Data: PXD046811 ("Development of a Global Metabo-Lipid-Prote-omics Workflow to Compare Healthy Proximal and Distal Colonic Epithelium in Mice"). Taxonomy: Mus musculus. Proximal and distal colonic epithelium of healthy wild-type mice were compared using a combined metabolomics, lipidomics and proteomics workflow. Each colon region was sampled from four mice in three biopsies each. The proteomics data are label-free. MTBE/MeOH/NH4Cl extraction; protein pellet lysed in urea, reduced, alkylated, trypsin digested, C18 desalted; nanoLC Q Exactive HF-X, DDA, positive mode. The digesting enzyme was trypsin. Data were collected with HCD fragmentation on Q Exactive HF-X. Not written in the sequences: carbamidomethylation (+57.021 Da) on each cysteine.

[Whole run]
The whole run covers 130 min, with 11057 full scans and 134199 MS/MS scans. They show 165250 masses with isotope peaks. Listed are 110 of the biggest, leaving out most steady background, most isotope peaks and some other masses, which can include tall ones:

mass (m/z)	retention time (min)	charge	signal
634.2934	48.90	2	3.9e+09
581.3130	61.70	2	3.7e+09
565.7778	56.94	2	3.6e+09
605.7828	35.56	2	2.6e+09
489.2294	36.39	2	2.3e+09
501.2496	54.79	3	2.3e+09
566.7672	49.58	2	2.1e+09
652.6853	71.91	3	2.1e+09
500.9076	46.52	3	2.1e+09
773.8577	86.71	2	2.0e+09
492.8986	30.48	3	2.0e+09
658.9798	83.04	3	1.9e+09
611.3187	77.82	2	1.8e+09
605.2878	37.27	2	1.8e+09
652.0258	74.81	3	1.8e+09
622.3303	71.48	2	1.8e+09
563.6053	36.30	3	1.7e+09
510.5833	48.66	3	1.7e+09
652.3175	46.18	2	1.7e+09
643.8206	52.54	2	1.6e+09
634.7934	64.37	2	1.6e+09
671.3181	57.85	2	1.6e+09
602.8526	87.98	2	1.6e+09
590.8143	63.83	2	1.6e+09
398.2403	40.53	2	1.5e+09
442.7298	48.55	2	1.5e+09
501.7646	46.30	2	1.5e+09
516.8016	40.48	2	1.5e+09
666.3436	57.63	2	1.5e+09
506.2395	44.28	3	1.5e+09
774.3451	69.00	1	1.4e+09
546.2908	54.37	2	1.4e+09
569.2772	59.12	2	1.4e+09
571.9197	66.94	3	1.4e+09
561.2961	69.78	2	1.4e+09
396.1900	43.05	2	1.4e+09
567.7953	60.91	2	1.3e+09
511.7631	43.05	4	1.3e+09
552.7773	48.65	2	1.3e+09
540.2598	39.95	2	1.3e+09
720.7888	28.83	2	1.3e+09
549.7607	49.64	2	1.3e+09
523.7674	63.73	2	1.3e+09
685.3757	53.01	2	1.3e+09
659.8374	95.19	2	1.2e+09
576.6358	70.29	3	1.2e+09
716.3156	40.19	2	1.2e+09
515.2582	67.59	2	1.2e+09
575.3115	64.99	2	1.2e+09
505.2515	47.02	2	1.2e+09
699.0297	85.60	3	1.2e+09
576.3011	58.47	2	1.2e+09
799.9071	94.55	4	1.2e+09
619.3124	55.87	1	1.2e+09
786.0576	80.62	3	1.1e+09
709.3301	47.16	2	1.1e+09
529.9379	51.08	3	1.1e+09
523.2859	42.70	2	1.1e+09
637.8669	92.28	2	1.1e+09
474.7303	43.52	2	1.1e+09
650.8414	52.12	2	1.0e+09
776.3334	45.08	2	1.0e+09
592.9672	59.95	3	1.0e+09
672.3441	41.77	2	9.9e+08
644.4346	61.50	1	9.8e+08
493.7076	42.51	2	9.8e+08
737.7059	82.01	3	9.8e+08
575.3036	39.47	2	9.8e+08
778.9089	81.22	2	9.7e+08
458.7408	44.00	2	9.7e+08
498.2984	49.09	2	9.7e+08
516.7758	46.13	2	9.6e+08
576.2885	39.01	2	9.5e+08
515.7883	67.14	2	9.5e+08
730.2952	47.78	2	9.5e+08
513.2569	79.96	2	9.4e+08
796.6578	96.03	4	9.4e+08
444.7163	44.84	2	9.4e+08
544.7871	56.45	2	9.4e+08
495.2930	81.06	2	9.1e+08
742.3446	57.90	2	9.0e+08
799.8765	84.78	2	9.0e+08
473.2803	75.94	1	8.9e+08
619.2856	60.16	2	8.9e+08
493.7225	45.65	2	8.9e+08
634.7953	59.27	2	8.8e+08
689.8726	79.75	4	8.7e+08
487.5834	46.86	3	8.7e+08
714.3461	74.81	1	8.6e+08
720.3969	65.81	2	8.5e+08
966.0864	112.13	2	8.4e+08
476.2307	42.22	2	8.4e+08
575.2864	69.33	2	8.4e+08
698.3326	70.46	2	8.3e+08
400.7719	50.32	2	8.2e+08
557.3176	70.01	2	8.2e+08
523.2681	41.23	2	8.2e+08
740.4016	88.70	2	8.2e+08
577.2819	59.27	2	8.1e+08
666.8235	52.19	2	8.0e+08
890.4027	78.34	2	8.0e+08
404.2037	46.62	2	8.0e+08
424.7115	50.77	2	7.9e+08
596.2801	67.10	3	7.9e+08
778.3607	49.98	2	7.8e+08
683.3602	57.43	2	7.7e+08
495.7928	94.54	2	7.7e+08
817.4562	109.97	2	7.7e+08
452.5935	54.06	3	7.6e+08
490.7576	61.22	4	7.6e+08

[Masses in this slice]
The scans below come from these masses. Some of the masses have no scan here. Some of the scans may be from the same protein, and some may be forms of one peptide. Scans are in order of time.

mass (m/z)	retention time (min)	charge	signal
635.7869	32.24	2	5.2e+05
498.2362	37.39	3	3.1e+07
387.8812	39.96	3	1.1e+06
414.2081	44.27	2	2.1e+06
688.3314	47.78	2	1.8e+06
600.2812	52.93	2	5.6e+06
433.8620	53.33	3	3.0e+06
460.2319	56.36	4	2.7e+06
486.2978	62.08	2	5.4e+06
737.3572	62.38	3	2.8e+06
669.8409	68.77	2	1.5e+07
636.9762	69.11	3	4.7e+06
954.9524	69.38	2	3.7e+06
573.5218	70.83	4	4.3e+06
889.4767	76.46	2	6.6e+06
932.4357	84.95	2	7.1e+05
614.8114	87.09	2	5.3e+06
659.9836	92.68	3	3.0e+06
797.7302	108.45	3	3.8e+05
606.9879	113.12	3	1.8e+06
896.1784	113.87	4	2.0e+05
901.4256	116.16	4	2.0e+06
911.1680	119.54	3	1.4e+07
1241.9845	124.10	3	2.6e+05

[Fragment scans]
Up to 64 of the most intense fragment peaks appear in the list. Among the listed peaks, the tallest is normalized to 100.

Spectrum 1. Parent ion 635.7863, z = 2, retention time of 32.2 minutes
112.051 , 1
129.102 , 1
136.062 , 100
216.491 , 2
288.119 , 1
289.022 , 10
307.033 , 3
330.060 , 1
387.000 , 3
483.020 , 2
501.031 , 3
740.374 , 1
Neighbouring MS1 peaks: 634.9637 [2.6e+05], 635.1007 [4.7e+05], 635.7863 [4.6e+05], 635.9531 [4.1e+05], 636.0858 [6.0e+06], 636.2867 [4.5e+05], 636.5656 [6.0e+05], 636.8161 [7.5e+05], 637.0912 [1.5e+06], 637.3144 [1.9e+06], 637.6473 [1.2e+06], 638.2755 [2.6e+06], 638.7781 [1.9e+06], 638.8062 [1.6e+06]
Interpreted peaks:
| m/z | ion |
|---|---|
| 288.119 | b3 |
| 740.374 | y8 |
Best match: [+42.0106]-SSAGGEGPEAGPGR
ID confidence: 0.60
Not ruled out: something unlisted, 0.40
From: Extended synaptotagmin-2 (Esyt2, Q3TZZ7), if the peptide is right

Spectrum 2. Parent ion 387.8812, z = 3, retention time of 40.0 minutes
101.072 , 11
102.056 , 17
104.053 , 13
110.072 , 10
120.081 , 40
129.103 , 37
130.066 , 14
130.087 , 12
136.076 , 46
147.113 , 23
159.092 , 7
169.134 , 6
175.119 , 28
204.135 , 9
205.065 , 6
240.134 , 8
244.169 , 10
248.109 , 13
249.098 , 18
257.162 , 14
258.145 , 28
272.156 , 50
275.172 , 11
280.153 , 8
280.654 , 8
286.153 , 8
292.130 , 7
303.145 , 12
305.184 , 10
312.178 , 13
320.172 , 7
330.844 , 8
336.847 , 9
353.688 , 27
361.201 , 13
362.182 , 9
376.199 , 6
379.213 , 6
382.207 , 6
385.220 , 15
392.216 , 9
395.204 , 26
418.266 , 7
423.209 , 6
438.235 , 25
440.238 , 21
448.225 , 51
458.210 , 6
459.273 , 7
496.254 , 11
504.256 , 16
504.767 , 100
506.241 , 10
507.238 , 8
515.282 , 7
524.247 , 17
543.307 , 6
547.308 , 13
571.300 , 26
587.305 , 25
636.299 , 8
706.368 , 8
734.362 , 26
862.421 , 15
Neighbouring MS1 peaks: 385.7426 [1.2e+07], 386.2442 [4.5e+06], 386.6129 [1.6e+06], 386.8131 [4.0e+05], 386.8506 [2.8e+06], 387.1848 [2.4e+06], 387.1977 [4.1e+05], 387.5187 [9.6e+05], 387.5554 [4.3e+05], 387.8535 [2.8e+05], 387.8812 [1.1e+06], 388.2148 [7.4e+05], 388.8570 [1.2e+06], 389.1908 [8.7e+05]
Interpreted peaks:
| m/z | ion |
|---|---|
| 101.072 | a1 |
| 110.072 | H immonium |
| 120.081 | F immonium |
| 175.119 | y1 |
| 249.098 | b2-NH3 |
| 312.178 | y2 |
| 361.201 | b3-H2O |
| 362.182 | b3-NH3 |
| 379.213 | b3 |
| 382.207 | precursor-NH3 3+ |
| 392.216 | y6 2+ |
| 423.209 | y3-NH3 |
| 440.238 | y3 |
| 587.305 | y4 |
Best match: QHLPVFQHR
ID confidence: 0.99
From: Deaminated glutathione amidase (Nit1, Q8VDK1)
Further peaks fit a co-eluting peptide: TKEGVVEITGK, charge 3, m/z 387.56; its peaks: y1 147.113, y2 204.135, y3 305.184, y4 418.266, b5 515.282, y5 547.308

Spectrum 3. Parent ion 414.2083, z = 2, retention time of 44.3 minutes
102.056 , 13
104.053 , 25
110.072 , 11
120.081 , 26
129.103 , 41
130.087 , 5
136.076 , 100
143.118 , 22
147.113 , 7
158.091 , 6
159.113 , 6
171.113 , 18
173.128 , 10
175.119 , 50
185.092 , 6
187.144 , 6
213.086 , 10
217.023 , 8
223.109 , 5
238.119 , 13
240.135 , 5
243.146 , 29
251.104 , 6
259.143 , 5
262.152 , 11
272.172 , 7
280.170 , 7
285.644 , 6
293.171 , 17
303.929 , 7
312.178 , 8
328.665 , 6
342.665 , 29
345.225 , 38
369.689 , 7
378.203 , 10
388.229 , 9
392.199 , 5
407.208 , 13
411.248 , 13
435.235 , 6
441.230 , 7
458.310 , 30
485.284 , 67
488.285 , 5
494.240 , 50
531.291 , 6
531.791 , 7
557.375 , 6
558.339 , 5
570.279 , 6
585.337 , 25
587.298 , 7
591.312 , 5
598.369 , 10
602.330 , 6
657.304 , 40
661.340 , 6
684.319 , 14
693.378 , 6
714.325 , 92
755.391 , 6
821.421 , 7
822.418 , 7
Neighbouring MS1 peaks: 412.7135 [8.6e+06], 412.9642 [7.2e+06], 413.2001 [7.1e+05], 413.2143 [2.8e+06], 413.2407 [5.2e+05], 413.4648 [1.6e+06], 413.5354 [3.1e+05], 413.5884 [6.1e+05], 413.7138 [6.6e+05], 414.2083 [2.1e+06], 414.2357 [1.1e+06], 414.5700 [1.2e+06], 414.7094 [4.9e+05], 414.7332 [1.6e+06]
Interpreted peaks:
| m/z | ion |
|---|---|
| 104.053 | M immonium |
| 136.076 | Y immonium |
| 143.118 | a2 |
| 158.091 | y1-NH3 |
| 171.113 | b2 |
| 175.119 | y1 |
| 223.109 | int YS-CO |
| 251.104 | int YS |
| 259.143 | y2-NH3 |
| 407.208 | y3 |
| 494.240 | y4 |
| 657.304 | y5 |
| 714.325 | y6 |
Best match: LGYSMTR
ID confidence: 0.99
From: Tumor protein p63-regulated gene 1-like protein (Tprg1l, Q9DBS2)
Further peaks fit a co-eluting peptide: FRHENVIGIR, charge 3, m/z 414.24; its peaks: y3 345.225, y4 458.310, y5 557.375, b4 570.279, b5 684.319

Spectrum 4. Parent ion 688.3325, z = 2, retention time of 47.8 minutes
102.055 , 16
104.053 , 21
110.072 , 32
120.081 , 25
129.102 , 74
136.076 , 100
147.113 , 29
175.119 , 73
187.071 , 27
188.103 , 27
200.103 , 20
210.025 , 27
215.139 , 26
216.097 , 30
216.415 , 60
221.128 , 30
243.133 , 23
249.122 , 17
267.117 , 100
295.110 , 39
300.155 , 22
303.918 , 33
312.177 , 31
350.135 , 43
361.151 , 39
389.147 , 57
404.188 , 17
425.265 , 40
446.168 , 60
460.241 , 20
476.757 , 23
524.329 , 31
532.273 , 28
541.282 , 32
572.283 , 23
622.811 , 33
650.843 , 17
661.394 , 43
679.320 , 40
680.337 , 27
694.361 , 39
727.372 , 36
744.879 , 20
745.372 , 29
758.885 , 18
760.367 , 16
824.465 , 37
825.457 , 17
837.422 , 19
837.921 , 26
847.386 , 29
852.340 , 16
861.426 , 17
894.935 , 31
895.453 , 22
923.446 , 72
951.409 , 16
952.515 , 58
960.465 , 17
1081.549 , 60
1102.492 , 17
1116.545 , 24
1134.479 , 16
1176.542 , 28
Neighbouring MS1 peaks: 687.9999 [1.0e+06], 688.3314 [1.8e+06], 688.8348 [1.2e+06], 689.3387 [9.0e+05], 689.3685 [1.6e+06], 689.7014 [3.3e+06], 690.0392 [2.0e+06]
Interpreted peaks:
| m/z | ion |
|---|---|
| 102.055 | E immonium |
| 104.053 | M immonium |
| 110.072 | H immonium |
| 136.076 | Y immonium |
| 175.119 | y1 |
| 267.117 | a2 |
| 295.110 | b2 |
| 312.177 | y2 |
| 350.135 | int YEG |
| 425.265 | y3 |
| 476.757 | y8 2+ |
| 524.329 | y4 |
| 532.273 | y9-H2O 2+ |
| 541.282 | y9 2+ |
| 622.811 | y10 2+ |
| 661.394 | y5 |
| 679.320 | precursor-H2O 2+ |
| 824.465 | y6 |
| 852.340 | b7 |
| 951.409 | b8 |
| 952.515 | y8 |
| 1081.549 | y9 |
Best match: MYEGAYHVLHR
ID confidence: 0.99
From: Monoglyceride lipase (Mgll, O35678)

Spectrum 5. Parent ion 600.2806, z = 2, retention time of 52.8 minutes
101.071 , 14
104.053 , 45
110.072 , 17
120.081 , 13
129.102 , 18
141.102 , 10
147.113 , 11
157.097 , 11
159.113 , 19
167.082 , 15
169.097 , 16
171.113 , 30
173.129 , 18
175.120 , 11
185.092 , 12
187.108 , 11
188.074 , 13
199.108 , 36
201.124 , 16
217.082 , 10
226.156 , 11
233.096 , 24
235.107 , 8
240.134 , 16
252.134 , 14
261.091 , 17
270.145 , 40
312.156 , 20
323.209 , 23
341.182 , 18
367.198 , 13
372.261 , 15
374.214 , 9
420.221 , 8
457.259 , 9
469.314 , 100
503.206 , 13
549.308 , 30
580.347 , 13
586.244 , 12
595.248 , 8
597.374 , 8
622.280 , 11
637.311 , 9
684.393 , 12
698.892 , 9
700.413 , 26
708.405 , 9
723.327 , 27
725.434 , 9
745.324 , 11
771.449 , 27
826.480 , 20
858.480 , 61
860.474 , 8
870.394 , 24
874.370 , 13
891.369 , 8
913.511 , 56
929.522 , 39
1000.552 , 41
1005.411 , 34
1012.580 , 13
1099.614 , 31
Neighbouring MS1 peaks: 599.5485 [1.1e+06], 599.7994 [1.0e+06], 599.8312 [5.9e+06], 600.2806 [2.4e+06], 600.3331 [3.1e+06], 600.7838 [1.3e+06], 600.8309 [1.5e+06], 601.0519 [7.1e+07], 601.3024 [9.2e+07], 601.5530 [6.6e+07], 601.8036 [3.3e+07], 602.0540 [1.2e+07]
Interpreted peaks:
| m/z | ion |
|---|---|
| 120.081 | F immonium |
| 175.120 | y1 |
| 217.082 | b2 |
| 312.156 | b3-H2O |
| 420.221 | y4 |
| 622.280 | y6 |
| 723.327 | y7 |
| 870.394 | y8 |
Best match: DTLFTSDSGTR
ID confidence: 0.90
From: Collagen alpha-1(XIV) chain (Col14a1, Q80X19)
Further peaks fit a co-eluting peptide: METTHSFGNPSISVSTQQPPKK, charge 4, m/z 601.05; its peaks: y1 147.113, b2 261.091, y3 372.261, y4 469.314, y5 597.374, y6 725.434, y7 826.480, b8 891.369, y8 913.511, b9 1005.411, y9 1012.580, y10 1099.614

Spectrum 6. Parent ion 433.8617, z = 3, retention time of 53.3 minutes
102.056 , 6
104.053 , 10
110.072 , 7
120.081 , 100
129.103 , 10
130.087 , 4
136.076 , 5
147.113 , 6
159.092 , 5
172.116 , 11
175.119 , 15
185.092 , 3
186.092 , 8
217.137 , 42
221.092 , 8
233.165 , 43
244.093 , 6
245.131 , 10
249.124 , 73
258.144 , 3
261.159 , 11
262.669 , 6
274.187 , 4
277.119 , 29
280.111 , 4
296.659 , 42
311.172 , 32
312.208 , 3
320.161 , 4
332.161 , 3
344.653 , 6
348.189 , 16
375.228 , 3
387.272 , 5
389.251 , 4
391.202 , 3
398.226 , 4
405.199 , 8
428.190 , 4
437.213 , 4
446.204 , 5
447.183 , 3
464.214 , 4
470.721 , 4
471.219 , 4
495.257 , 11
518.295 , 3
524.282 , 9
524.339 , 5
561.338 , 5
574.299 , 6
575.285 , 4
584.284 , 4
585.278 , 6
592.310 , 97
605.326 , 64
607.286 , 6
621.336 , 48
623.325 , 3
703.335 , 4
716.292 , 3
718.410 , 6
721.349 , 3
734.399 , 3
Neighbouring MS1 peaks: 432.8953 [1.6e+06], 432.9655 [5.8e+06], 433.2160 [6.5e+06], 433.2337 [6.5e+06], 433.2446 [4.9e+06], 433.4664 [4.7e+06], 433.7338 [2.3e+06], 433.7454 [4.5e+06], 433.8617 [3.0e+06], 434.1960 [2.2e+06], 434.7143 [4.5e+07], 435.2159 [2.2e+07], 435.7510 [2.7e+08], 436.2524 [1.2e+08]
Interpreted peaks:
| m/z | ion |
|---|---|
| 110.072 | H immonium |
| 120.081 | F immonium |
| 175.119 | y1 |
| 280.111 | a2 |
| 428.190 | precursor-NH3 3+ |
| 437.213 | y3 |
| 446.204 | b3-H2O |
| 447.183 | b3-NH3 |
| 464.214 | b3 |
| 584.284 | y4 |
| 703.335 | y5-H2O |
| 716.292 | b5 |
| 721.349 | y5 |
Best match: CFRDHFFDR
ID confidence: 0.99
From: Asparagine--tRNA ligase, cytoplasmic (Nars1, Q8BP47)

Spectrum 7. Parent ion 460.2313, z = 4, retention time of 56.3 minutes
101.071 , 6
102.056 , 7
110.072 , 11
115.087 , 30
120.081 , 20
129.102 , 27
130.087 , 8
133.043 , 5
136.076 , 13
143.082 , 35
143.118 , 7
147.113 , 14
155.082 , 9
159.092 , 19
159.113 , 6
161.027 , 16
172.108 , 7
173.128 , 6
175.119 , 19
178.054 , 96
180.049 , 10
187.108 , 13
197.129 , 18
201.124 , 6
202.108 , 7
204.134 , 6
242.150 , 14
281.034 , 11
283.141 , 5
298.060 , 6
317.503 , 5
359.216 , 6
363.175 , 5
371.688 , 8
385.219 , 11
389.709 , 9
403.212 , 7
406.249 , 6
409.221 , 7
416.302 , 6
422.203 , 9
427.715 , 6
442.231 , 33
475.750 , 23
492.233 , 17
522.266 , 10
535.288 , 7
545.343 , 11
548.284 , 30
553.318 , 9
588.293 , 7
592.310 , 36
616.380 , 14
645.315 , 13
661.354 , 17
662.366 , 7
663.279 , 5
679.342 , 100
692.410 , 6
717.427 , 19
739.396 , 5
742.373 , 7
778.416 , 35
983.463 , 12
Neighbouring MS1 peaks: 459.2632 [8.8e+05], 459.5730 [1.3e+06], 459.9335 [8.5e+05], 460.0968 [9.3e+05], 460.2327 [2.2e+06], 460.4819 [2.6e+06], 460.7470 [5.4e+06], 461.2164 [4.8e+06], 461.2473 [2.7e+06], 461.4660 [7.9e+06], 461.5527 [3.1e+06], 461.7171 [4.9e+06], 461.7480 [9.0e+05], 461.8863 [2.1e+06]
Interpreted peaks:
| m/z | ion |
|---|---|
| 101.071 | Q immonium |
| 102.056 | E immonium |
| 110.072 | H immonium |
| 133.043 | C(cam) immonium |
| 175.119 | y1 |
| 202.108 | y3 2+ |
| 363.175 | y7-NH3 2+ |
| 371.688 | y7 2+ |
| 403.212 | y3 |
| 427.715 | b7 2+ |
| 492.233 | b8 2+ |
| 588.293 | y5 |
| 645.315 | y6 |
| 742.373 | y7 |
| 983.463 | b8 |
Best match: KTHLCDVEIPGQGPMR
ID confidence: 0.90
From: Deaminated glutathione amidase (Nit1, Q8VDK1)

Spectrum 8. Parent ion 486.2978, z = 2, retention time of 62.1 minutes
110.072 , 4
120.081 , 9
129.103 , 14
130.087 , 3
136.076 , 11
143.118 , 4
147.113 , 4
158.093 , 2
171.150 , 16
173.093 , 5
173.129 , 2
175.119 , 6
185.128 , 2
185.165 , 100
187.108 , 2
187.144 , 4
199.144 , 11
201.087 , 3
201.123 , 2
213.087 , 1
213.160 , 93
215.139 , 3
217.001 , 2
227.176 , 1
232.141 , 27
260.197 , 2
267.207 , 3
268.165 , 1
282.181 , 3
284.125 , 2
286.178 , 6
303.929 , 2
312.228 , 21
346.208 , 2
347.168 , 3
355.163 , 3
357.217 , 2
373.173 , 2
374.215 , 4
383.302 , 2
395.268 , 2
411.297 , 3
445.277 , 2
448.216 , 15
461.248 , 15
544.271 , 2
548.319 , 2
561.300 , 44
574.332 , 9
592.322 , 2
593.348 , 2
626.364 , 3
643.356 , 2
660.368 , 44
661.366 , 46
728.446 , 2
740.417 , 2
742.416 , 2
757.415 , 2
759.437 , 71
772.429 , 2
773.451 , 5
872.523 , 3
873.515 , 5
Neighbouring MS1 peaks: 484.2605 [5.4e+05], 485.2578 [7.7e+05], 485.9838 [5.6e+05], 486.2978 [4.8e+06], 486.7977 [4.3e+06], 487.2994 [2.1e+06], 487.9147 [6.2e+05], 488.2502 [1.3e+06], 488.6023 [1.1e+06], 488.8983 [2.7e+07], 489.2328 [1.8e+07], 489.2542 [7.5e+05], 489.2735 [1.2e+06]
Interpreted peaks:
| m/z | ion |
|---|---|
| 158.093 | y1-NH3 |
| 171.150 | int VV-CO |
| 175.119 | y1 |
| 185.165 | a2 |
| 187.144 | int IT-CO |
| 199.144 | int VV |
| 213.160 | b2 |
| 215.139 | int IT |
| 232.141 | y2 |
| 312.228 | b3 |
| 347.168 | y3 |
| 383.302 | a4 |
| 411.297 | b4 |
| 448.216 | y4 |
| 544.271 | y5-NH3 |
| 561.300 | y5 |
| 660.368 | y6 |
| 742.416 | y7-NH3 |
| 759.437 | y7 |
| 872.523 | y8 |
Best match: VIVVITDGR
ID confidence: 0.99
From: Collagen alpha-1(XIV) chain (Col14a1, Q80X19)
Further peaks fit a co-eluting peptide: VLVSLSAAGR, charge 2, m/z 486.79; its peaks: y4 374.215, y5 461.248, y6 574.332, y7 661.366, y9 873.515

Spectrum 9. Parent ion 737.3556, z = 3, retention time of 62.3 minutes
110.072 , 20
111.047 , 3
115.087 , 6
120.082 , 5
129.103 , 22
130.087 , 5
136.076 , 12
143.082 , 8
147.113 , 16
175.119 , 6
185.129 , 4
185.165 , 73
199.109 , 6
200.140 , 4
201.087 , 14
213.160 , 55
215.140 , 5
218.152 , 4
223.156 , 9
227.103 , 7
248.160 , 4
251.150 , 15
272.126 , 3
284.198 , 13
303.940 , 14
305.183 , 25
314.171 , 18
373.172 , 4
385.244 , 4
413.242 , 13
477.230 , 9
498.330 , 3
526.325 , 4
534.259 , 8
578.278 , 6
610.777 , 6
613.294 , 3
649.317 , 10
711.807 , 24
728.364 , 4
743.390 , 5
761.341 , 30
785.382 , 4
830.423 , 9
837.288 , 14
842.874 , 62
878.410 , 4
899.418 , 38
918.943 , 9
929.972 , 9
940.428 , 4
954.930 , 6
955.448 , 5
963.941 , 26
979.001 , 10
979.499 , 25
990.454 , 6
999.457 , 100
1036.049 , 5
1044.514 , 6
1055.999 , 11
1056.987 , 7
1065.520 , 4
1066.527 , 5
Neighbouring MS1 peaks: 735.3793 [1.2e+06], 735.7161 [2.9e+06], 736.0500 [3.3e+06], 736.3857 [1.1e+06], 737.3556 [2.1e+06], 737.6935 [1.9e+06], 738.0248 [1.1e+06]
Interpreted peaks:
| m/z | ion |
|---|---|
| 129.103 | y1-H2O |
| 130.087 | y1-NH3 |
| 136.076 | Y immonium |
| 147.113 | y1 |
| 185.129 | int LA |
| 185.165 | a2 |
| 201.087 | int AE |
| 213.160 | b2 |
| 248.160 | y2 |
| 284.198 | b3 |
| 305.183 | y3 |
| 314.171 | int LAE |
| 385.244 | a4 |
| 413.242 | b4 |
| 477.230 | y5 |
| 498.330 | a5 |
| 526.325 | b5 |
| 578.278 | y6 |
| 610.777 | y12 2+ |
| 649.317 | y7 |
| 711.807 | y14 2+ |
| 761.341 | y15 2+ |
| 842.874 | y16 2+ |
| 899.418 | y17 2+ |
| 954.930 | y18-H2O 2+ |
| 963.941 | y18 2+ |
| 990.454 | y19-H2O 2+ |
| 999.457 | y19 2+ |
| 1055.999 | y20 2+ |
Best match: VLAELYVSDREGNDATGDGTK
ID confidence: 0.99
From: Asparagine--tRNA ligase, cytoplasmic (Nars1, Q8BP47)

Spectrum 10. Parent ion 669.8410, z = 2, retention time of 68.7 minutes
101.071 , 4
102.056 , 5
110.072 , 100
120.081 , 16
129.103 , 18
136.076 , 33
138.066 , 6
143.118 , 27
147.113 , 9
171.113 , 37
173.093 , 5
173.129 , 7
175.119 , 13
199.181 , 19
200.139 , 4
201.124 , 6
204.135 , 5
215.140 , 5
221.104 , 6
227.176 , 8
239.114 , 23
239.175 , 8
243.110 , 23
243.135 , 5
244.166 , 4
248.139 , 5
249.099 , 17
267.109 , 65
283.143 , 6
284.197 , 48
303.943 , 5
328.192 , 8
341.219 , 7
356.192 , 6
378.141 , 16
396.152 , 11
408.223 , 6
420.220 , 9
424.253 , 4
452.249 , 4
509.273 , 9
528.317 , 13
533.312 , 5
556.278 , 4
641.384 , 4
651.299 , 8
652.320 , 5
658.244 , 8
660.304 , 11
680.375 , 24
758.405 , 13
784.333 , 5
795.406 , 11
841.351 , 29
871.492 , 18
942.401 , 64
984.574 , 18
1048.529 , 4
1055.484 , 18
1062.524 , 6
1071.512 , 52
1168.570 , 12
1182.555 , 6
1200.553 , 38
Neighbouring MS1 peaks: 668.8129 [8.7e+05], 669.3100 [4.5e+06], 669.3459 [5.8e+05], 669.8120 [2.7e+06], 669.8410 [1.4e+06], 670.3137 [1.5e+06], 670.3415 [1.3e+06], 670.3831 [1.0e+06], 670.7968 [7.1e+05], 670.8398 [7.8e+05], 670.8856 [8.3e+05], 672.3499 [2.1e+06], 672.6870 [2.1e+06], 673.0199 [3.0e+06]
Interpreted peaks:
| m/z | ion |
|---|---|
| 120.081 | F immonium |
| 129.103 | y1-H2O |
| 143.118 | a2 |
| 147.113 | y1 |
| 171.113 | b2 |
| 204.135 | y2 |
| 284.197 | b3 |
| 408.223 | y4 |
| 509.273 | y5 |
| 784.333 | y7 |
| 841.351 | y8 |
| 942.401 | y9 |
| 1055.484 | y10 |
| 1168.570 | y11 |
Best match: AVLITGCDTGFGK
ID confidence: 0.99
From: 11-beta-hydroxysteroid dehydrogenase type 2 (Hsd11b2, P51661)
Further peaks fit a co-eluting peptide: HEEFDFISGTR, charge 2, m/z 669.31; its peaks: y1 175.119, b2 267.109, b3 396.152, y4 420.220, b5 658.244, y6 680.375, y7 795.406, y9 1071.512, y10 1200.553

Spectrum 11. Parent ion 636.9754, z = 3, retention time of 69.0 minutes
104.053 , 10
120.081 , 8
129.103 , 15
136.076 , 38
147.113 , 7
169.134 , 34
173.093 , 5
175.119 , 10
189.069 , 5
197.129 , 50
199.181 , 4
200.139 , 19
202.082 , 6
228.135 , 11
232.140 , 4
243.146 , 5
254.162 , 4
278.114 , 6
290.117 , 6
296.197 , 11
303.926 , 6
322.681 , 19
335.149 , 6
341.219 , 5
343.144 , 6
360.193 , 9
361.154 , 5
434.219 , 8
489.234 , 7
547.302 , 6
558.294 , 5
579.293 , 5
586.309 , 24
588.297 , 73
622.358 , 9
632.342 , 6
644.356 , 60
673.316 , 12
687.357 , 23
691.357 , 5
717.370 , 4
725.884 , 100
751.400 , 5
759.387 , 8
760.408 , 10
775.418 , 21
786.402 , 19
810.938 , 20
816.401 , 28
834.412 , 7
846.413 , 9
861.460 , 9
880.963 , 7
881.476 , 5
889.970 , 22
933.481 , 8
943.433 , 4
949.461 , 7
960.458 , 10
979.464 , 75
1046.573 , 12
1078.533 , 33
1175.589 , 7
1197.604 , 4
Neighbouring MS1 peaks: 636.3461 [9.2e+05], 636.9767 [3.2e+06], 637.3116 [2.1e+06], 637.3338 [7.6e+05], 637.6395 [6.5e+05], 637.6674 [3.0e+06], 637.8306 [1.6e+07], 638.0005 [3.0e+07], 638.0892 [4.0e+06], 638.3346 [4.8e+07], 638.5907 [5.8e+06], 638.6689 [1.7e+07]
Interpreted peaks:
| m/z | ion |
|---|---|
| 136.076 | Y immonium |
| 175.119 | y1 |
| 243.146 | b2 |
| 322.681 | y5 2+ |
| 335.149 | y2 |
| 434.219 | y3 |
| 547.302 | y4 |
| 558.294 | b5 |
| 644.356 | y5 |
| 673.316 | b6 |
| 759.387 | y6 |
| 786.402 | b7 |
| 846.413 | y7 |
| 943.433 | y8-NH3 |
| 949.461 | b8 |
| 960.458 | y8 |
Best match: NKSEVDLYNSDPLVCR
ID confidence: 0.99
From: Monoglyceride lipase (Mgll, O35678)
Further peaks fit a co-eluting peptide: VPVYETPAGWR, charge 2, m/z 637.83; its peaks: b2 197.129, b3 296.197, y5 586.309, y6 687.357, y7 816.401, y8 979.464, y9 1078.533, y10 1175.589

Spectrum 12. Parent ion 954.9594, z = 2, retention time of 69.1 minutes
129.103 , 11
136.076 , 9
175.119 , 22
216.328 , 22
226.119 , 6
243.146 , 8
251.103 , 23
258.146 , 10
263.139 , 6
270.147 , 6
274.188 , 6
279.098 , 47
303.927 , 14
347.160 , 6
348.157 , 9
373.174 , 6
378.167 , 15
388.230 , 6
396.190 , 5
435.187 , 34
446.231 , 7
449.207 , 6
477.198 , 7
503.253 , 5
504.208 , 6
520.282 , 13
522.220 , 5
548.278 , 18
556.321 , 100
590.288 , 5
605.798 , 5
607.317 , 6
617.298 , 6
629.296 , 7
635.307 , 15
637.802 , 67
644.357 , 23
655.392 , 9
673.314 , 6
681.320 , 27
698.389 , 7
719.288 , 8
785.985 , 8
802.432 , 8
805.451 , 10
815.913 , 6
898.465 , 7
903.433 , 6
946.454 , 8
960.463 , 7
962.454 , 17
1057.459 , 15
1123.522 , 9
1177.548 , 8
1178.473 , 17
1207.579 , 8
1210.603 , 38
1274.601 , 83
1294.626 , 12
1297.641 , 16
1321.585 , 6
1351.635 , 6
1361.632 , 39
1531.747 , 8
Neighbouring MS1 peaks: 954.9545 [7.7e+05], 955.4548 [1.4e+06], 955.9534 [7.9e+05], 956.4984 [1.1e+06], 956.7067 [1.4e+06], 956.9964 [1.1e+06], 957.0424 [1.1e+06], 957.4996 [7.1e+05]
The same neutral mass as scan 11, at another charge and at about the same time. Recurring here: that scan's b2, b6, y1, y5 and y8.
Interpreted peaks:
| m/z | ion |
|---|---|
| 136.076 | Y immonium |
| 175.119 | y1 |
| 226.119 | b2-NH3 |
| 243.146 | b2 |
| 644.357 | y5 |
| 673.314 | b6 |
| 946.454 | precursor-NH3 2+ |
| 960.463 | y8 |
| 1123.522 | y9 |
| 1351.635 | y11 |
Best match: NKSEVDLYNSDPLVCR
ID confidence: 0.90
From: Monoglyceride lipase (Mgll, O35678)

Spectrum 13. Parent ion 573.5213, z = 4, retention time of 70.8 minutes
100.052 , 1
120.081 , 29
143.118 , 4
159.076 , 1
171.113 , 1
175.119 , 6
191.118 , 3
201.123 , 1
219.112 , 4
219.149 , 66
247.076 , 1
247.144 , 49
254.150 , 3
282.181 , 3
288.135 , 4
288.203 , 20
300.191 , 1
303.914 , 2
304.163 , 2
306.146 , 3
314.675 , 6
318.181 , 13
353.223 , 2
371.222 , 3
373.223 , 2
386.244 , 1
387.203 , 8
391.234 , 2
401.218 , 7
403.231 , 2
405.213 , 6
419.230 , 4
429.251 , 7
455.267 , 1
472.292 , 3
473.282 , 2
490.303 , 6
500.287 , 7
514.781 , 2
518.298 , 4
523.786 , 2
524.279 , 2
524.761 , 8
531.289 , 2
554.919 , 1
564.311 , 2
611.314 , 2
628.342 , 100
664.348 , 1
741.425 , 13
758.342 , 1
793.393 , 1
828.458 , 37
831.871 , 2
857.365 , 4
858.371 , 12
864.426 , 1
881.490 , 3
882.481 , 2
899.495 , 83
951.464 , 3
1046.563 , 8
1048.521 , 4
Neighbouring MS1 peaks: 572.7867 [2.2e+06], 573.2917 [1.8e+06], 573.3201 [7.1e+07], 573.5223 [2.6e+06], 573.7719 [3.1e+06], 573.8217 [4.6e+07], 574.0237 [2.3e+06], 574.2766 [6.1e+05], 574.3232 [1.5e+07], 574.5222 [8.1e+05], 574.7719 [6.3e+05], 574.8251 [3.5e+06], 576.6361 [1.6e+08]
Interpreted peaks:
| m/z | ion |
|---|---|
| 120.081 | F immonium |
| 143.118 | a2 |
| 171.113 | b2 |
| 175.119 | y1 |
| 304.163 | y2 |
| 554.919 | y15 3+ |
| 611.314 | b6-H2O |
| 758.342 | y14 2+ |
| 831.871 | y15 2+ |
Best match: GLDMLVFAHDHVGHGQSEGER
ID confidence: 0.90
From: Monoglyceride lipase (Mgll, O35678)
Further peaks fit a co-eluting peptide: VFASLPQVER, charge 2, m/z 573.32; its peaks: b2 247.144, b3 318.181, y3 403.231, b4 405.213, b5 518.298, y4 531.289, y5 628.342, y6 741.425, y7 828.458, y8 899.495, y9 1046.563

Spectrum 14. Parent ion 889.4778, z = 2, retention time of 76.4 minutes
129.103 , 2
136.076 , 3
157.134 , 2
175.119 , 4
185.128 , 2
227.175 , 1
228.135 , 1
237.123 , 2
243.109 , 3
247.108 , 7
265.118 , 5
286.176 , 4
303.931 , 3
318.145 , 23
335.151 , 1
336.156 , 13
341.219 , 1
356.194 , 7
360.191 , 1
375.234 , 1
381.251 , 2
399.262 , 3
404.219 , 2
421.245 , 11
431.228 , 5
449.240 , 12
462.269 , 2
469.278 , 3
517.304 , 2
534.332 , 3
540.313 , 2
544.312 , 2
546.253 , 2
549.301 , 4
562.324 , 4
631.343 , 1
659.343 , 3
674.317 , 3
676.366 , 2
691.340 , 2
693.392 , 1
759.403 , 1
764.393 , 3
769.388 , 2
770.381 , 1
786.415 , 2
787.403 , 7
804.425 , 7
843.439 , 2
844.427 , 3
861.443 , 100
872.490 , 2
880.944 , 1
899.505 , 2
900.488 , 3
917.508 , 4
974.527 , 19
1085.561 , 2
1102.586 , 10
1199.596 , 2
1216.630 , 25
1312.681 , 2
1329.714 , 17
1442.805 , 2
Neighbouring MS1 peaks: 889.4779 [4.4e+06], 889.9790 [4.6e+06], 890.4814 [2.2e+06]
Interpreted peaks:
| m/z | ion |
|---|---|
| 136.076 | Y immonium |
| 157.134 | int AI-CO |
| 175.119 | y1 |
| 185.128 | int AI |
| 227.175 | int IL |
| 228.135 | int LN |
| 237.123 | a2 |
| 243.109 | int NQ |
| 247.108 | b2-H2O |
| 265.118 | b2 |
| 286.176 | int TAI |
| 318.145 | b3-H2O |
| 336.156 | b3 |
| 341.219 | int ILN |
| 356.194 | int LNQ |
| 375.234 | y3 |
| 399.262 | int TAIL |
| 421.245 | a4 |
| 431.228 | y8 2+ |
| 449.240 | b4 |
| 462.269 | y4 |
| 469.278 | int ILNQ |
| 534.332 | a5 |
| 544.312 | b5-H2O |
| 549.301 | y5 |
| 562.324 | b5 |
| 659.343 | b6-NH3 |
| 676.366 | b6 |
| 764.393 | y7 |
| 786.415 | b7-H2O |
| 787.403 | b7-NH3 |
| 804.425 | b7 |
| 843.439 | y8-H2O |
| 861.443 | y8 |
| 899.505 | b8-H2O |
| 900.488 | b8-NH3 |
| 917.508 | b8 |
| 974.527 | y9 |
| 1085.561 | y10-NH3 |
| 1102.586 | y10 |
| 1199.596 | y11-NH3 |
| 1216.630 | y11 |
| 1312.681 | y12-NH3 |
| 1329.714 | y12 |
| 1442.805 | y13 |
Best match: YTAILNQIPSQSSSIR
ID confidence: 0.99
From: Collagen alpha-1(XIV) chain (Col14a1, Q80X19)

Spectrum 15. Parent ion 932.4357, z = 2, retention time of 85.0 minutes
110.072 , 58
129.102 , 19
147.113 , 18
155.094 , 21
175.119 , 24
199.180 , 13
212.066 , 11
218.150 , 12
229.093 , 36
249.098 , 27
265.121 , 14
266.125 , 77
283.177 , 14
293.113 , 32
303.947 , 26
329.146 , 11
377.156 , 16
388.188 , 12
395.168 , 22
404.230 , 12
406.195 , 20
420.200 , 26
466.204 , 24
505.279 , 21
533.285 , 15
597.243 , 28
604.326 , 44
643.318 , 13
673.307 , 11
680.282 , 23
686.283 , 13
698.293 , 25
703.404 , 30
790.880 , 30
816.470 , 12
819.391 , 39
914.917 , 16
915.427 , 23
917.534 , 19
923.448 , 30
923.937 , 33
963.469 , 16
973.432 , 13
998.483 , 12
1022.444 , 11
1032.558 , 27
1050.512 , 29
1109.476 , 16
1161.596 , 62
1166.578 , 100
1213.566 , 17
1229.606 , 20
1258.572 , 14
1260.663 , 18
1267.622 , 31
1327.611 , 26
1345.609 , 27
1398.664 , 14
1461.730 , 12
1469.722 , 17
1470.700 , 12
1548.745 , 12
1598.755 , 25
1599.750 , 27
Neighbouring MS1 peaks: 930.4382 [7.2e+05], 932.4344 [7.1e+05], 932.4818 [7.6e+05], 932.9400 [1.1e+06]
Interpreted peaks:
| m/z | ion |
|---|---|
| 110.072 | H immonium |
| 175.119 | y1 |
| 249.098 | b2-NH3 |
| 266.125 | b2 |
| 329.146 | int QEA |
| 377.156 | b3-H2O |
| 395.168 | b3 |
| 466.204 | b4 |
| 597.243 | b5 |
| 680.282 | b6-H2O |
| 698.293 | b6 |
| 790.880 | y14-H2O 2+ |
| 998.483 | y8 |
| 1166.578 | y10 |
| 1267.622 | y11 |
| 1398.664 | y12 |
| 1598.755 | y14 |
| 1599.750 | y14 isotope |
Best match: HQEAMTPAGLAFFQCR
ID confidence: 0.90
From: Large ribosomal subunit protein mL38 (Mrpl38, Q8K2M0)
Further peaks fit a co-eluting peptide: LLGPGVNYSGCQITWAK, charge 2, m/z 932.47; its peaks: y1 147.113, y2 218.150, y3 404.230, y4 505.279, y8 963.469, y10 1213.566, y11 1327.611

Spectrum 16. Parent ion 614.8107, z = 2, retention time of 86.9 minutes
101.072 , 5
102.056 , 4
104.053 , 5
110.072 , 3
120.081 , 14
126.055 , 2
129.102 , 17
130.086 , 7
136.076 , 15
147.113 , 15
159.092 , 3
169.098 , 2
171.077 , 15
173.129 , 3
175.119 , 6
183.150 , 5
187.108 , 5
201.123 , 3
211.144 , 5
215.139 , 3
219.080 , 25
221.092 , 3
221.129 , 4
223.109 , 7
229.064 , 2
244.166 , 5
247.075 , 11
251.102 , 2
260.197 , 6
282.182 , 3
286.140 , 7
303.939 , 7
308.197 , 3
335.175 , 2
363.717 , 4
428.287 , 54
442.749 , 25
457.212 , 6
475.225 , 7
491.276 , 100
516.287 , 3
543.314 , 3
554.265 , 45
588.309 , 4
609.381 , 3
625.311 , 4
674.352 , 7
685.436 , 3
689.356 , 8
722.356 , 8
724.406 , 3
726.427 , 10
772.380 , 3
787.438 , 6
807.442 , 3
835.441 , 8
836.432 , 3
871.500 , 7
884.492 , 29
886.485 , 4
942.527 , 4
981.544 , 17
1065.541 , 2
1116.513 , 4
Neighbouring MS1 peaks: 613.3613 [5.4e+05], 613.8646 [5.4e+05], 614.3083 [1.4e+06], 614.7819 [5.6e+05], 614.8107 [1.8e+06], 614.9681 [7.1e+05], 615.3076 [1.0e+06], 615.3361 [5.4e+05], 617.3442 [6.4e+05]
Interpreted peaks:
| m/z | ion |
|---|---|
| 104.053 | M immonium |
| 129.102 | y1-H2O |
| 130.086 | y1-NH3 |
| 147.113 | y1 |
| 169.098 | int PA |
| 183.150 | int PL-CO |
| 211.144 | int PL |
| 219.080 | a2 |
| 229.064 | b2-H2O |
| 247.075 | b2 |
| 260.197 | y2 |
| 282.182 | int PAL |
| 308.197 | int PPL |
| 428.287 | y4 |
| 442.749 | y8 2+ |
| 457.212 | int PLMD |
| 491.276 | y9 2+ |
| 543.314 | y5 |
| 554.265 | b5 |
| 674.352 | y6 |
| 787.438 | y7 |
| 884.492 | y8 |
| 981.544 | y9 |
Best match: DMPPLMDPALK isolated at M+1
ID confidence: 0.90

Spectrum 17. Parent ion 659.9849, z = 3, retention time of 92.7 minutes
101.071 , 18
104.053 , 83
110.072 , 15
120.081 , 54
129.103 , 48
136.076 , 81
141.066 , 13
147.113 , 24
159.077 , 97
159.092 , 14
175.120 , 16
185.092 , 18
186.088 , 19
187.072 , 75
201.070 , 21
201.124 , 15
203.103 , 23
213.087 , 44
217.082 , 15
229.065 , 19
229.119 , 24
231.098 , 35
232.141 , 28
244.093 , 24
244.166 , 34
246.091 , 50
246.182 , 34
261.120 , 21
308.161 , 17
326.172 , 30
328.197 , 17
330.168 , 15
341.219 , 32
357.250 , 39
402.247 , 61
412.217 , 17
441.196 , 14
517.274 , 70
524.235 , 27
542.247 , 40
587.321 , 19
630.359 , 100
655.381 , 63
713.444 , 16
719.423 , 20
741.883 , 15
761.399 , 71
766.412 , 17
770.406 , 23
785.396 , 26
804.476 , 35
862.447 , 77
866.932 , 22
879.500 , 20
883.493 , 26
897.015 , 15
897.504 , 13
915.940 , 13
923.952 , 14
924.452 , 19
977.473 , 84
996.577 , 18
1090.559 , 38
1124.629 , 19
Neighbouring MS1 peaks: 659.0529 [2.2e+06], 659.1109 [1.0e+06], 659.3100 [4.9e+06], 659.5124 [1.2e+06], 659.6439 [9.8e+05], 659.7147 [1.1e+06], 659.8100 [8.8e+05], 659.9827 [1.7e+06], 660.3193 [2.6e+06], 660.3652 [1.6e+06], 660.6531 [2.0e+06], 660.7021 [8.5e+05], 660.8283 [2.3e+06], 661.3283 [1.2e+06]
Interpreted peaks:
| m/z | ion |
|---|---|
| 104.053 | M immonium |
| 110.072 | H immonium |
| 129.103 | y1-H2O |
| 136.076 | Y immonium |
| 147.113 | y1 |
| 159.092 | W immonium |
| 229.065 | b2-NH3 |
| 246.091 | b2 |
| 246.182 | y2 |
| 741.883 | y12 2+ |
| 785.396 | y13 2+ |
| 866.932 | y14 2+ |
| 923.952 | y15 2+ |
| 924.452 | y15 2+ isotope |
Best match: MNYSDAIEWLKEHDVK
ID confidence: 0.90
From: Asparagine--tRNA ligase, cytoplasmic (Nars1, Q8BP47)
Further peaks fit a co-eluting peptide: DAGQGLLTVQILDPEGKPK, charge 3, m/z 660.36; its peaks: b2 187.072, b3 244.093, y2 244.166, y6 655.381, y7 770.406, y8 883.493, y9 996.577, y10 1124.629

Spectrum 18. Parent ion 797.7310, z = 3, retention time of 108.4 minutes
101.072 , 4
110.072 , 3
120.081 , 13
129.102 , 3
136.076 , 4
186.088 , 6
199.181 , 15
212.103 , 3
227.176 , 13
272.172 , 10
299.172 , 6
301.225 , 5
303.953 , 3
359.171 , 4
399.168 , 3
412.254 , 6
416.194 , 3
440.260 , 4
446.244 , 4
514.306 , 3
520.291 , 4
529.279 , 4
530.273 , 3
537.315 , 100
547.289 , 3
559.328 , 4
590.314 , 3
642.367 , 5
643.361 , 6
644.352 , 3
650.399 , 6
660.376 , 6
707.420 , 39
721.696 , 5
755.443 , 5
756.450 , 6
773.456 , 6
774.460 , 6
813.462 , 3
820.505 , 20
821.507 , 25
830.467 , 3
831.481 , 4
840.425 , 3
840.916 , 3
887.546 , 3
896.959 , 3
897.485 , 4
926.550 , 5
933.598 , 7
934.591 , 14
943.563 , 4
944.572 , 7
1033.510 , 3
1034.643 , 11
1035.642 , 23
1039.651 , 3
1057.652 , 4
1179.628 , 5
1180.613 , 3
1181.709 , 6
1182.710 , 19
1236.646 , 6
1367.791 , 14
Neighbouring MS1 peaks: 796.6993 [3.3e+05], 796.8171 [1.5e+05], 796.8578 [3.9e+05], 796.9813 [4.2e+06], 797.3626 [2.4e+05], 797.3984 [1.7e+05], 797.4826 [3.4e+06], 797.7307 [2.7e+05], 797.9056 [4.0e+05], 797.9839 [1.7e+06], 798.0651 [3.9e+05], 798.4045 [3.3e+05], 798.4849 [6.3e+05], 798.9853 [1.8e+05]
Interpreted peaks:
| m/z | ion |
|---|---|
| 110.072 | H immonium |
| 120.081 | F immonium |
| 129.102 | y1-H2O |
| 136.076 | Y immonium |
| 721.696 | y20 3+ |
| 840.425 | y15 2+ |
| 896.959 | y16 2+ |
| 1033.510 | y19 2+ |
Best match: LDPSDALFVDVIHSDTDALGYK
ID confidence: 0.60
Not ruled out: something unlisted, 0.40
From: Lipase member H (Liph, Q8CIV3), if the peptide is right
Further peaks fit a co-eluting peptide: LLGQFTLIGIPPAPR, charge 2, m/z 796.98; its peaks: b2 227.176, y2 272.172, b4 412.254, y4 440.260, y5 537.315, b5 559.328, y6 650.399, b6 660.376, y7 707.420, b7 773.456, y8 820.505, b9 943.563, y10 1034.643, y11 1181.709

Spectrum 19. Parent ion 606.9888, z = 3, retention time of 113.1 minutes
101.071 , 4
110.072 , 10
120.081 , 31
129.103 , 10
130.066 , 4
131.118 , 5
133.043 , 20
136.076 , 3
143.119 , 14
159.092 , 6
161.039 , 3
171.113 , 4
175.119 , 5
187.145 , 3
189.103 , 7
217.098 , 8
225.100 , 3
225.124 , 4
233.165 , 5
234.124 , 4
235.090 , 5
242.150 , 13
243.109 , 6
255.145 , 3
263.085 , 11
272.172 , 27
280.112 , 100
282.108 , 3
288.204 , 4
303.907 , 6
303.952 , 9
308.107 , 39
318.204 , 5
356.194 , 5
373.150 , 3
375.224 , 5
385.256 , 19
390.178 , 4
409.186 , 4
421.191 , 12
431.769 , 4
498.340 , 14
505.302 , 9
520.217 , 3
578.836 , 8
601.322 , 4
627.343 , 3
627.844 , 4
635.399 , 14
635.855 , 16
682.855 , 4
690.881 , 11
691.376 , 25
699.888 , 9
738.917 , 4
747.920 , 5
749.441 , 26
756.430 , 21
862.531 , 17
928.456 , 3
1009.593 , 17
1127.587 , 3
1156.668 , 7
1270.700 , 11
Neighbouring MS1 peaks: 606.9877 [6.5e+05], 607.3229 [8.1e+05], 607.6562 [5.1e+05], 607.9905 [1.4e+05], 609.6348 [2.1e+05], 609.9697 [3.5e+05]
Interpreted peaks:
| m/z | ion |
|---|---|
| 101.071 | Q immonium |
| 110.072 | H immonium |
| 120.081 | F immonium |
| 133.043 | a1 |
| 175.119 | y1 |
| 242.150 | int LQ |
| 243.109 | int QN |
| 255.145 | y2-NH3 |
| 272.172 | y2 |
| 280.112 | a2 |
| 308.107 | b2 |
| 318.204 | y5 2+ |
| 356.194 | int LQN |
| 375.224 | y6 2+ |
| 385.256 | y3 |
| 390.178 | int QNF |
| 409.186 | int NFF |
| 421.191 | b3 |
| 431.769 | y7 2+ |
| 498.340 | y4 |
| 505.302 | y8 2+ |
| 578.836 | y9 2+ |
| 627.343 | y10-NH3 2+ |
| 627.844 | y10-NH3 2+ isotope |
| 635.399 | y5 |
| 635.855 | y10 2+ |
| 691.376 | y11-NH3 2+ |
| 699.888 | y11 2+ |
| 747.920 | y12-NH3 2+ |
| 749.441 | y6 |
| 756.430 | y12 2+ |
| 862.531 | y7 |
| 1009.593 | y8 |
| 1156.668 | y9 |
| 1270.700 | y10 |
Best match: CFLQNFFINHLLPR
ID confidence: 0.99
From: 11-beta-hydroxysteroid dehydrogenase type 2 (Hsd11b2, P51661)

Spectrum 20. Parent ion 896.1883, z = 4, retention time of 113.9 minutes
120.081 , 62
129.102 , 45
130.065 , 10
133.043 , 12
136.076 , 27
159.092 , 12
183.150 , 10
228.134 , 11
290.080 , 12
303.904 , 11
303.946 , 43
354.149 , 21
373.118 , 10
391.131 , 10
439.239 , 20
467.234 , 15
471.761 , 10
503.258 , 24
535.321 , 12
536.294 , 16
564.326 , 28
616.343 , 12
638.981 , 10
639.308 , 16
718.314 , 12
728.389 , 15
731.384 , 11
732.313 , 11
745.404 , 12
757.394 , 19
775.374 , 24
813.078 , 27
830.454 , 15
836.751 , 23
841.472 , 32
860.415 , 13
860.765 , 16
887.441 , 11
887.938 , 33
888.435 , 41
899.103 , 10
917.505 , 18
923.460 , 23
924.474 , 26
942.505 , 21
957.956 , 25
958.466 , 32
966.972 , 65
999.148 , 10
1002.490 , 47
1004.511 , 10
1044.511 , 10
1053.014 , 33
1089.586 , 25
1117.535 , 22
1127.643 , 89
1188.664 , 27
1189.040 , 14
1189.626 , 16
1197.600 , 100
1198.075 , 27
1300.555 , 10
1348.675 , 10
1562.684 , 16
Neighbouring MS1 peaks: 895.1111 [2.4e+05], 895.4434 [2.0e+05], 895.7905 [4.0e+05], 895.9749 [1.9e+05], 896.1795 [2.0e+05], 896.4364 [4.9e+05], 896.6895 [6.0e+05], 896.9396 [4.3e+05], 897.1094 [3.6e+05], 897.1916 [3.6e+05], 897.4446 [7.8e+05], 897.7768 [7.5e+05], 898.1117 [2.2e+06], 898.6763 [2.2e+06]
Interpreted peaks:
| m/z | ion |
|---|---|
| 120.081 | F immonium |
| 129.102 | y1-H2O |
| 133.043 | C(cam) immonium |
| 373.118 | int CET-H2O |
| 391.131 | int CET |
| 471.761 | b8 2+ |
| 535.321 | y5 |
| 536.294 | b9-H2O 2+ |
| 728.389 | b6 |
| 757.394 | y14 2+ |
| 841.472 | b7 |
| 860.415 | b15-NH3 2+ |
| 887.938 | y16 2+ |
| 888.435 | y16 2+ isotope |
| 923.460 | y17 2+ |
| 942.505 | b8 |
| 957.956 | y18-H2O 2+ |
| 958.466 | y18-NH3 2+ |
| 966.972 | y18 2+ |
| 1002.490 | y19 2+ |
| 1044.511 | y20-NH3 2+ |
| 1053.014 | y20 2+ |
| 1089.586 | b9 |
| 1117.535 | y21 2+ |
| 1188.664 | b10 |
| 1189.040 | y22-NH3 2+ |
| 1348.675 | b11 |
Best match: KIEDELITFVCETASATCPMVHKDGVDLAGFK
ID confidence: 0.90
From: Collagen alpha-1(XIV) chain (Col14a1, Q80X19)
Further peaks fit a co-eluting peptide: SCHTGLGWSAGWYVPLSTLLPSGSR, charge 3, m/z 897.11; its peaks: y5 503.258, y6 616.343, y9 917.505, y11 1127.643, b12 1300.555, b14 1562.684

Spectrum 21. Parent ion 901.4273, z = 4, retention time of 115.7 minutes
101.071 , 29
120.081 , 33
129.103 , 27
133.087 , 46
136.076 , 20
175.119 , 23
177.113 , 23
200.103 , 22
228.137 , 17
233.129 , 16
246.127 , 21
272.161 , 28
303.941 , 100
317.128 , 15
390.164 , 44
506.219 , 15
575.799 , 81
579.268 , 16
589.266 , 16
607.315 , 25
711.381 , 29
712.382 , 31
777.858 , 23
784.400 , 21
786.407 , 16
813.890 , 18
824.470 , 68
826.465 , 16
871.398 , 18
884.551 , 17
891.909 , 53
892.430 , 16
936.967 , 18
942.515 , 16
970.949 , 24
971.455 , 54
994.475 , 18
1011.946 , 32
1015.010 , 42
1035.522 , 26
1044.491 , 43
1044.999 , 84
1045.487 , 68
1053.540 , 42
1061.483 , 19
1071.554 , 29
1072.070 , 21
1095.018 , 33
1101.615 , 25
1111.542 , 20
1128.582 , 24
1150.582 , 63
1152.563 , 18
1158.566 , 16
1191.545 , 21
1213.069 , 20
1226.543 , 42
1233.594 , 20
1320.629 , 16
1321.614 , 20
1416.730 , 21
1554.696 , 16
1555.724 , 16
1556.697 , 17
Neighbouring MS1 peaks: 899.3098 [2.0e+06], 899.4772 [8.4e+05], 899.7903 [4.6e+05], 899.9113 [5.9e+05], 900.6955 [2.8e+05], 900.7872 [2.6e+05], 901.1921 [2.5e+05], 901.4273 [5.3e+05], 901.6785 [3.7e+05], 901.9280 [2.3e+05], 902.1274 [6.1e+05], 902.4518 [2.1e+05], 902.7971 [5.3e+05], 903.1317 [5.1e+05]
Interpreted peaks: none made
Best match: no reliable match

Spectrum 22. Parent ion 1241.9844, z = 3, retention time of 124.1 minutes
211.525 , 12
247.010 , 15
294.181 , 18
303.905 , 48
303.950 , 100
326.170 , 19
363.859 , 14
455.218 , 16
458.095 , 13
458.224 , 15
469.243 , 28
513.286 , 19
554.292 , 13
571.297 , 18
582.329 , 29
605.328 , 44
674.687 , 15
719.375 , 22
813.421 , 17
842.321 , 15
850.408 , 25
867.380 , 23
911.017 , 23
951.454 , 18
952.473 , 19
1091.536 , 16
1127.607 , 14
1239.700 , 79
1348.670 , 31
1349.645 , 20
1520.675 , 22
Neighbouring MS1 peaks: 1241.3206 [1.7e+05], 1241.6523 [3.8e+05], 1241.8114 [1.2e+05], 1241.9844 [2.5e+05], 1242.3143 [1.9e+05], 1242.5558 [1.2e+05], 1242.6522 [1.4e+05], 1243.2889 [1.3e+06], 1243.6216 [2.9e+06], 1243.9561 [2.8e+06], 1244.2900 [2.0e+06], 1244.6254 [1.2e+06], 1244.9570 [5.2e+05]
Interpreted peaks:
| m/z | ion |
|---|---|
| 294.181 | y2 |
| 326.170 | int PLD |
| 458.224 | b4 |
| 469.243 | int PGSIN |
| 554.292 | b5-NH3 |
| 605.328 | y5 |
| 719.375 | y6 |
| 813.421 | b7 |
| 850.408 | y7 |
| 911.017 | b17 2+ |
| 951.454 | y17 2+ |
| 1091.536 | y9 |
| 1239.700 | b11 |
| 1348.670 | y12 |
Best match: NTLEILEQGKIPGSINIPLDEVGEALQMNPVDFK isolated at M+2
ID confidence: 0.80
Not ruled out: NTLEILEQGKIPGSIN[+0.9840]IPLDEVGEALQMNPVDFK isolated at M+1, 0.05
The 1 Da shift has two readings: isotope or deamidation.
From: Thiosulfate sulfurtransferase/rhodanese-like domain-containing protein 3 (Tstd3, Q9D0B5)

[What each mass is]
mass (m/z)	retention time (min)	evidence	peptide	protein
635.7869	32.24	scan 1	[+42.0106]-SSAGGEGPEAGPGR (uncertain)	Esyt2, if the peptide is right
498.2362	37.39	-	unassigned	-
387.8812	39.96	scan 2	QHLPVFQHR	Nit1
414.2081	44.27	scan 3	LGYSMTR	Tprg1l
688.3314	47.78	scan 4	MYEGAYHVLHR	Mgll
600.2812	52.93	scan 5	DTLFTSDSGTR	Col14a1
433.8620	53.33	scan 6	CFRDHFFDR	Nars1
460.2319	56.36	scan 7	KTHLCDVEIPGQGPMR	Nit1
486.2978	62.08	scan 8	VIVVITDGR	Col14a1
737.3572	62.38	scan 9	VLAELYVSDREGNDATGDGTK	Nars1
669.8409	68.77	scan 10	AVLITGCDTGFGK	Hsd11b2
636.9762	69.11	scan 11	NKSEVDLYNSDPLVCR	Mgll
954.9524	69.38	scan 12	NKSEVDLYNSDPLVCR	Mgll
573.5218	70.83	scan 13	GLDMLVFAHDHVGHGQSEGER	Mgll
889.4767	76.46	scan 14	YTAILNQIPSQSSSIR	Col14a1
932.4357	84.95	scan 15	HQEAMTPAGLAFFQCR	Mrpl38
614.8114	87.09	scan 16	DMPPLMDPALK isolated at M+1	-
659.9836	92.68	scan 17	MNYSDAIEWLKEHDVK	Nars1
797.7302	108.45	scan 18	LDPSDALFVDVIHSDTDALGYK (uncertain)	Liph, if the peptide is right
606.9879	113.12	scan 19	CFLQNFFINHLLPR	Hsd11b2
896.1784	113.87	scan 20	KIEDELITFVCETASATCPMVHKDGVDLAGFK	Col14a1
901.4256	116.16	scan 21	unassigned	-
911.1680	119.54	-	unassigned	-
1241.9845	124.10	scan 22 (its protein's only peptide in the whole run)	NTLEILEQGKIPGSINIPLDEVGEALQMNPVDFK isolated at M+2 (uncertain)	Tstd3 (rests on one peptide)

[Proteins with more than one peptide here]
- Scans 2 and 7: 2 peptides of Deaminated glutathione amidase (Nit1, Q8VDK1). These scans cover residues 157-172 and 302-310 of its 323 residues.
- Scans 4, 11, 12 and 13: 3 peptides of Monoglyceride lipase (Mgll, O35678). These scans cover residues 67-87, 187-202 and 263-273 of its 303 residues.
- Scans 5, 8, 14 and 20: 4 peptides of Collagen alpha-1(XIV) chain (Col14a1, Q80X19). These scans cover residues 1122-1132, 1138-1146, 1201-1232 and 1636-1651 of its 1797 residues.
- Scans 6, 9 and 17: 3 peptides of Asparagine--tRNA ligase, cytoplasmic (Nars1, Q8BP47). These scans cover residues 13-33, 266-274 and 402-417 of its 559 residues.
- Scans 10 and 19: 2 peptides of 11-beta-hydroxysteroid dehydrogenase type 2 (Hsd11b2, P51661). These scans cover residues 84-96 and 361-374 of its 386 residues.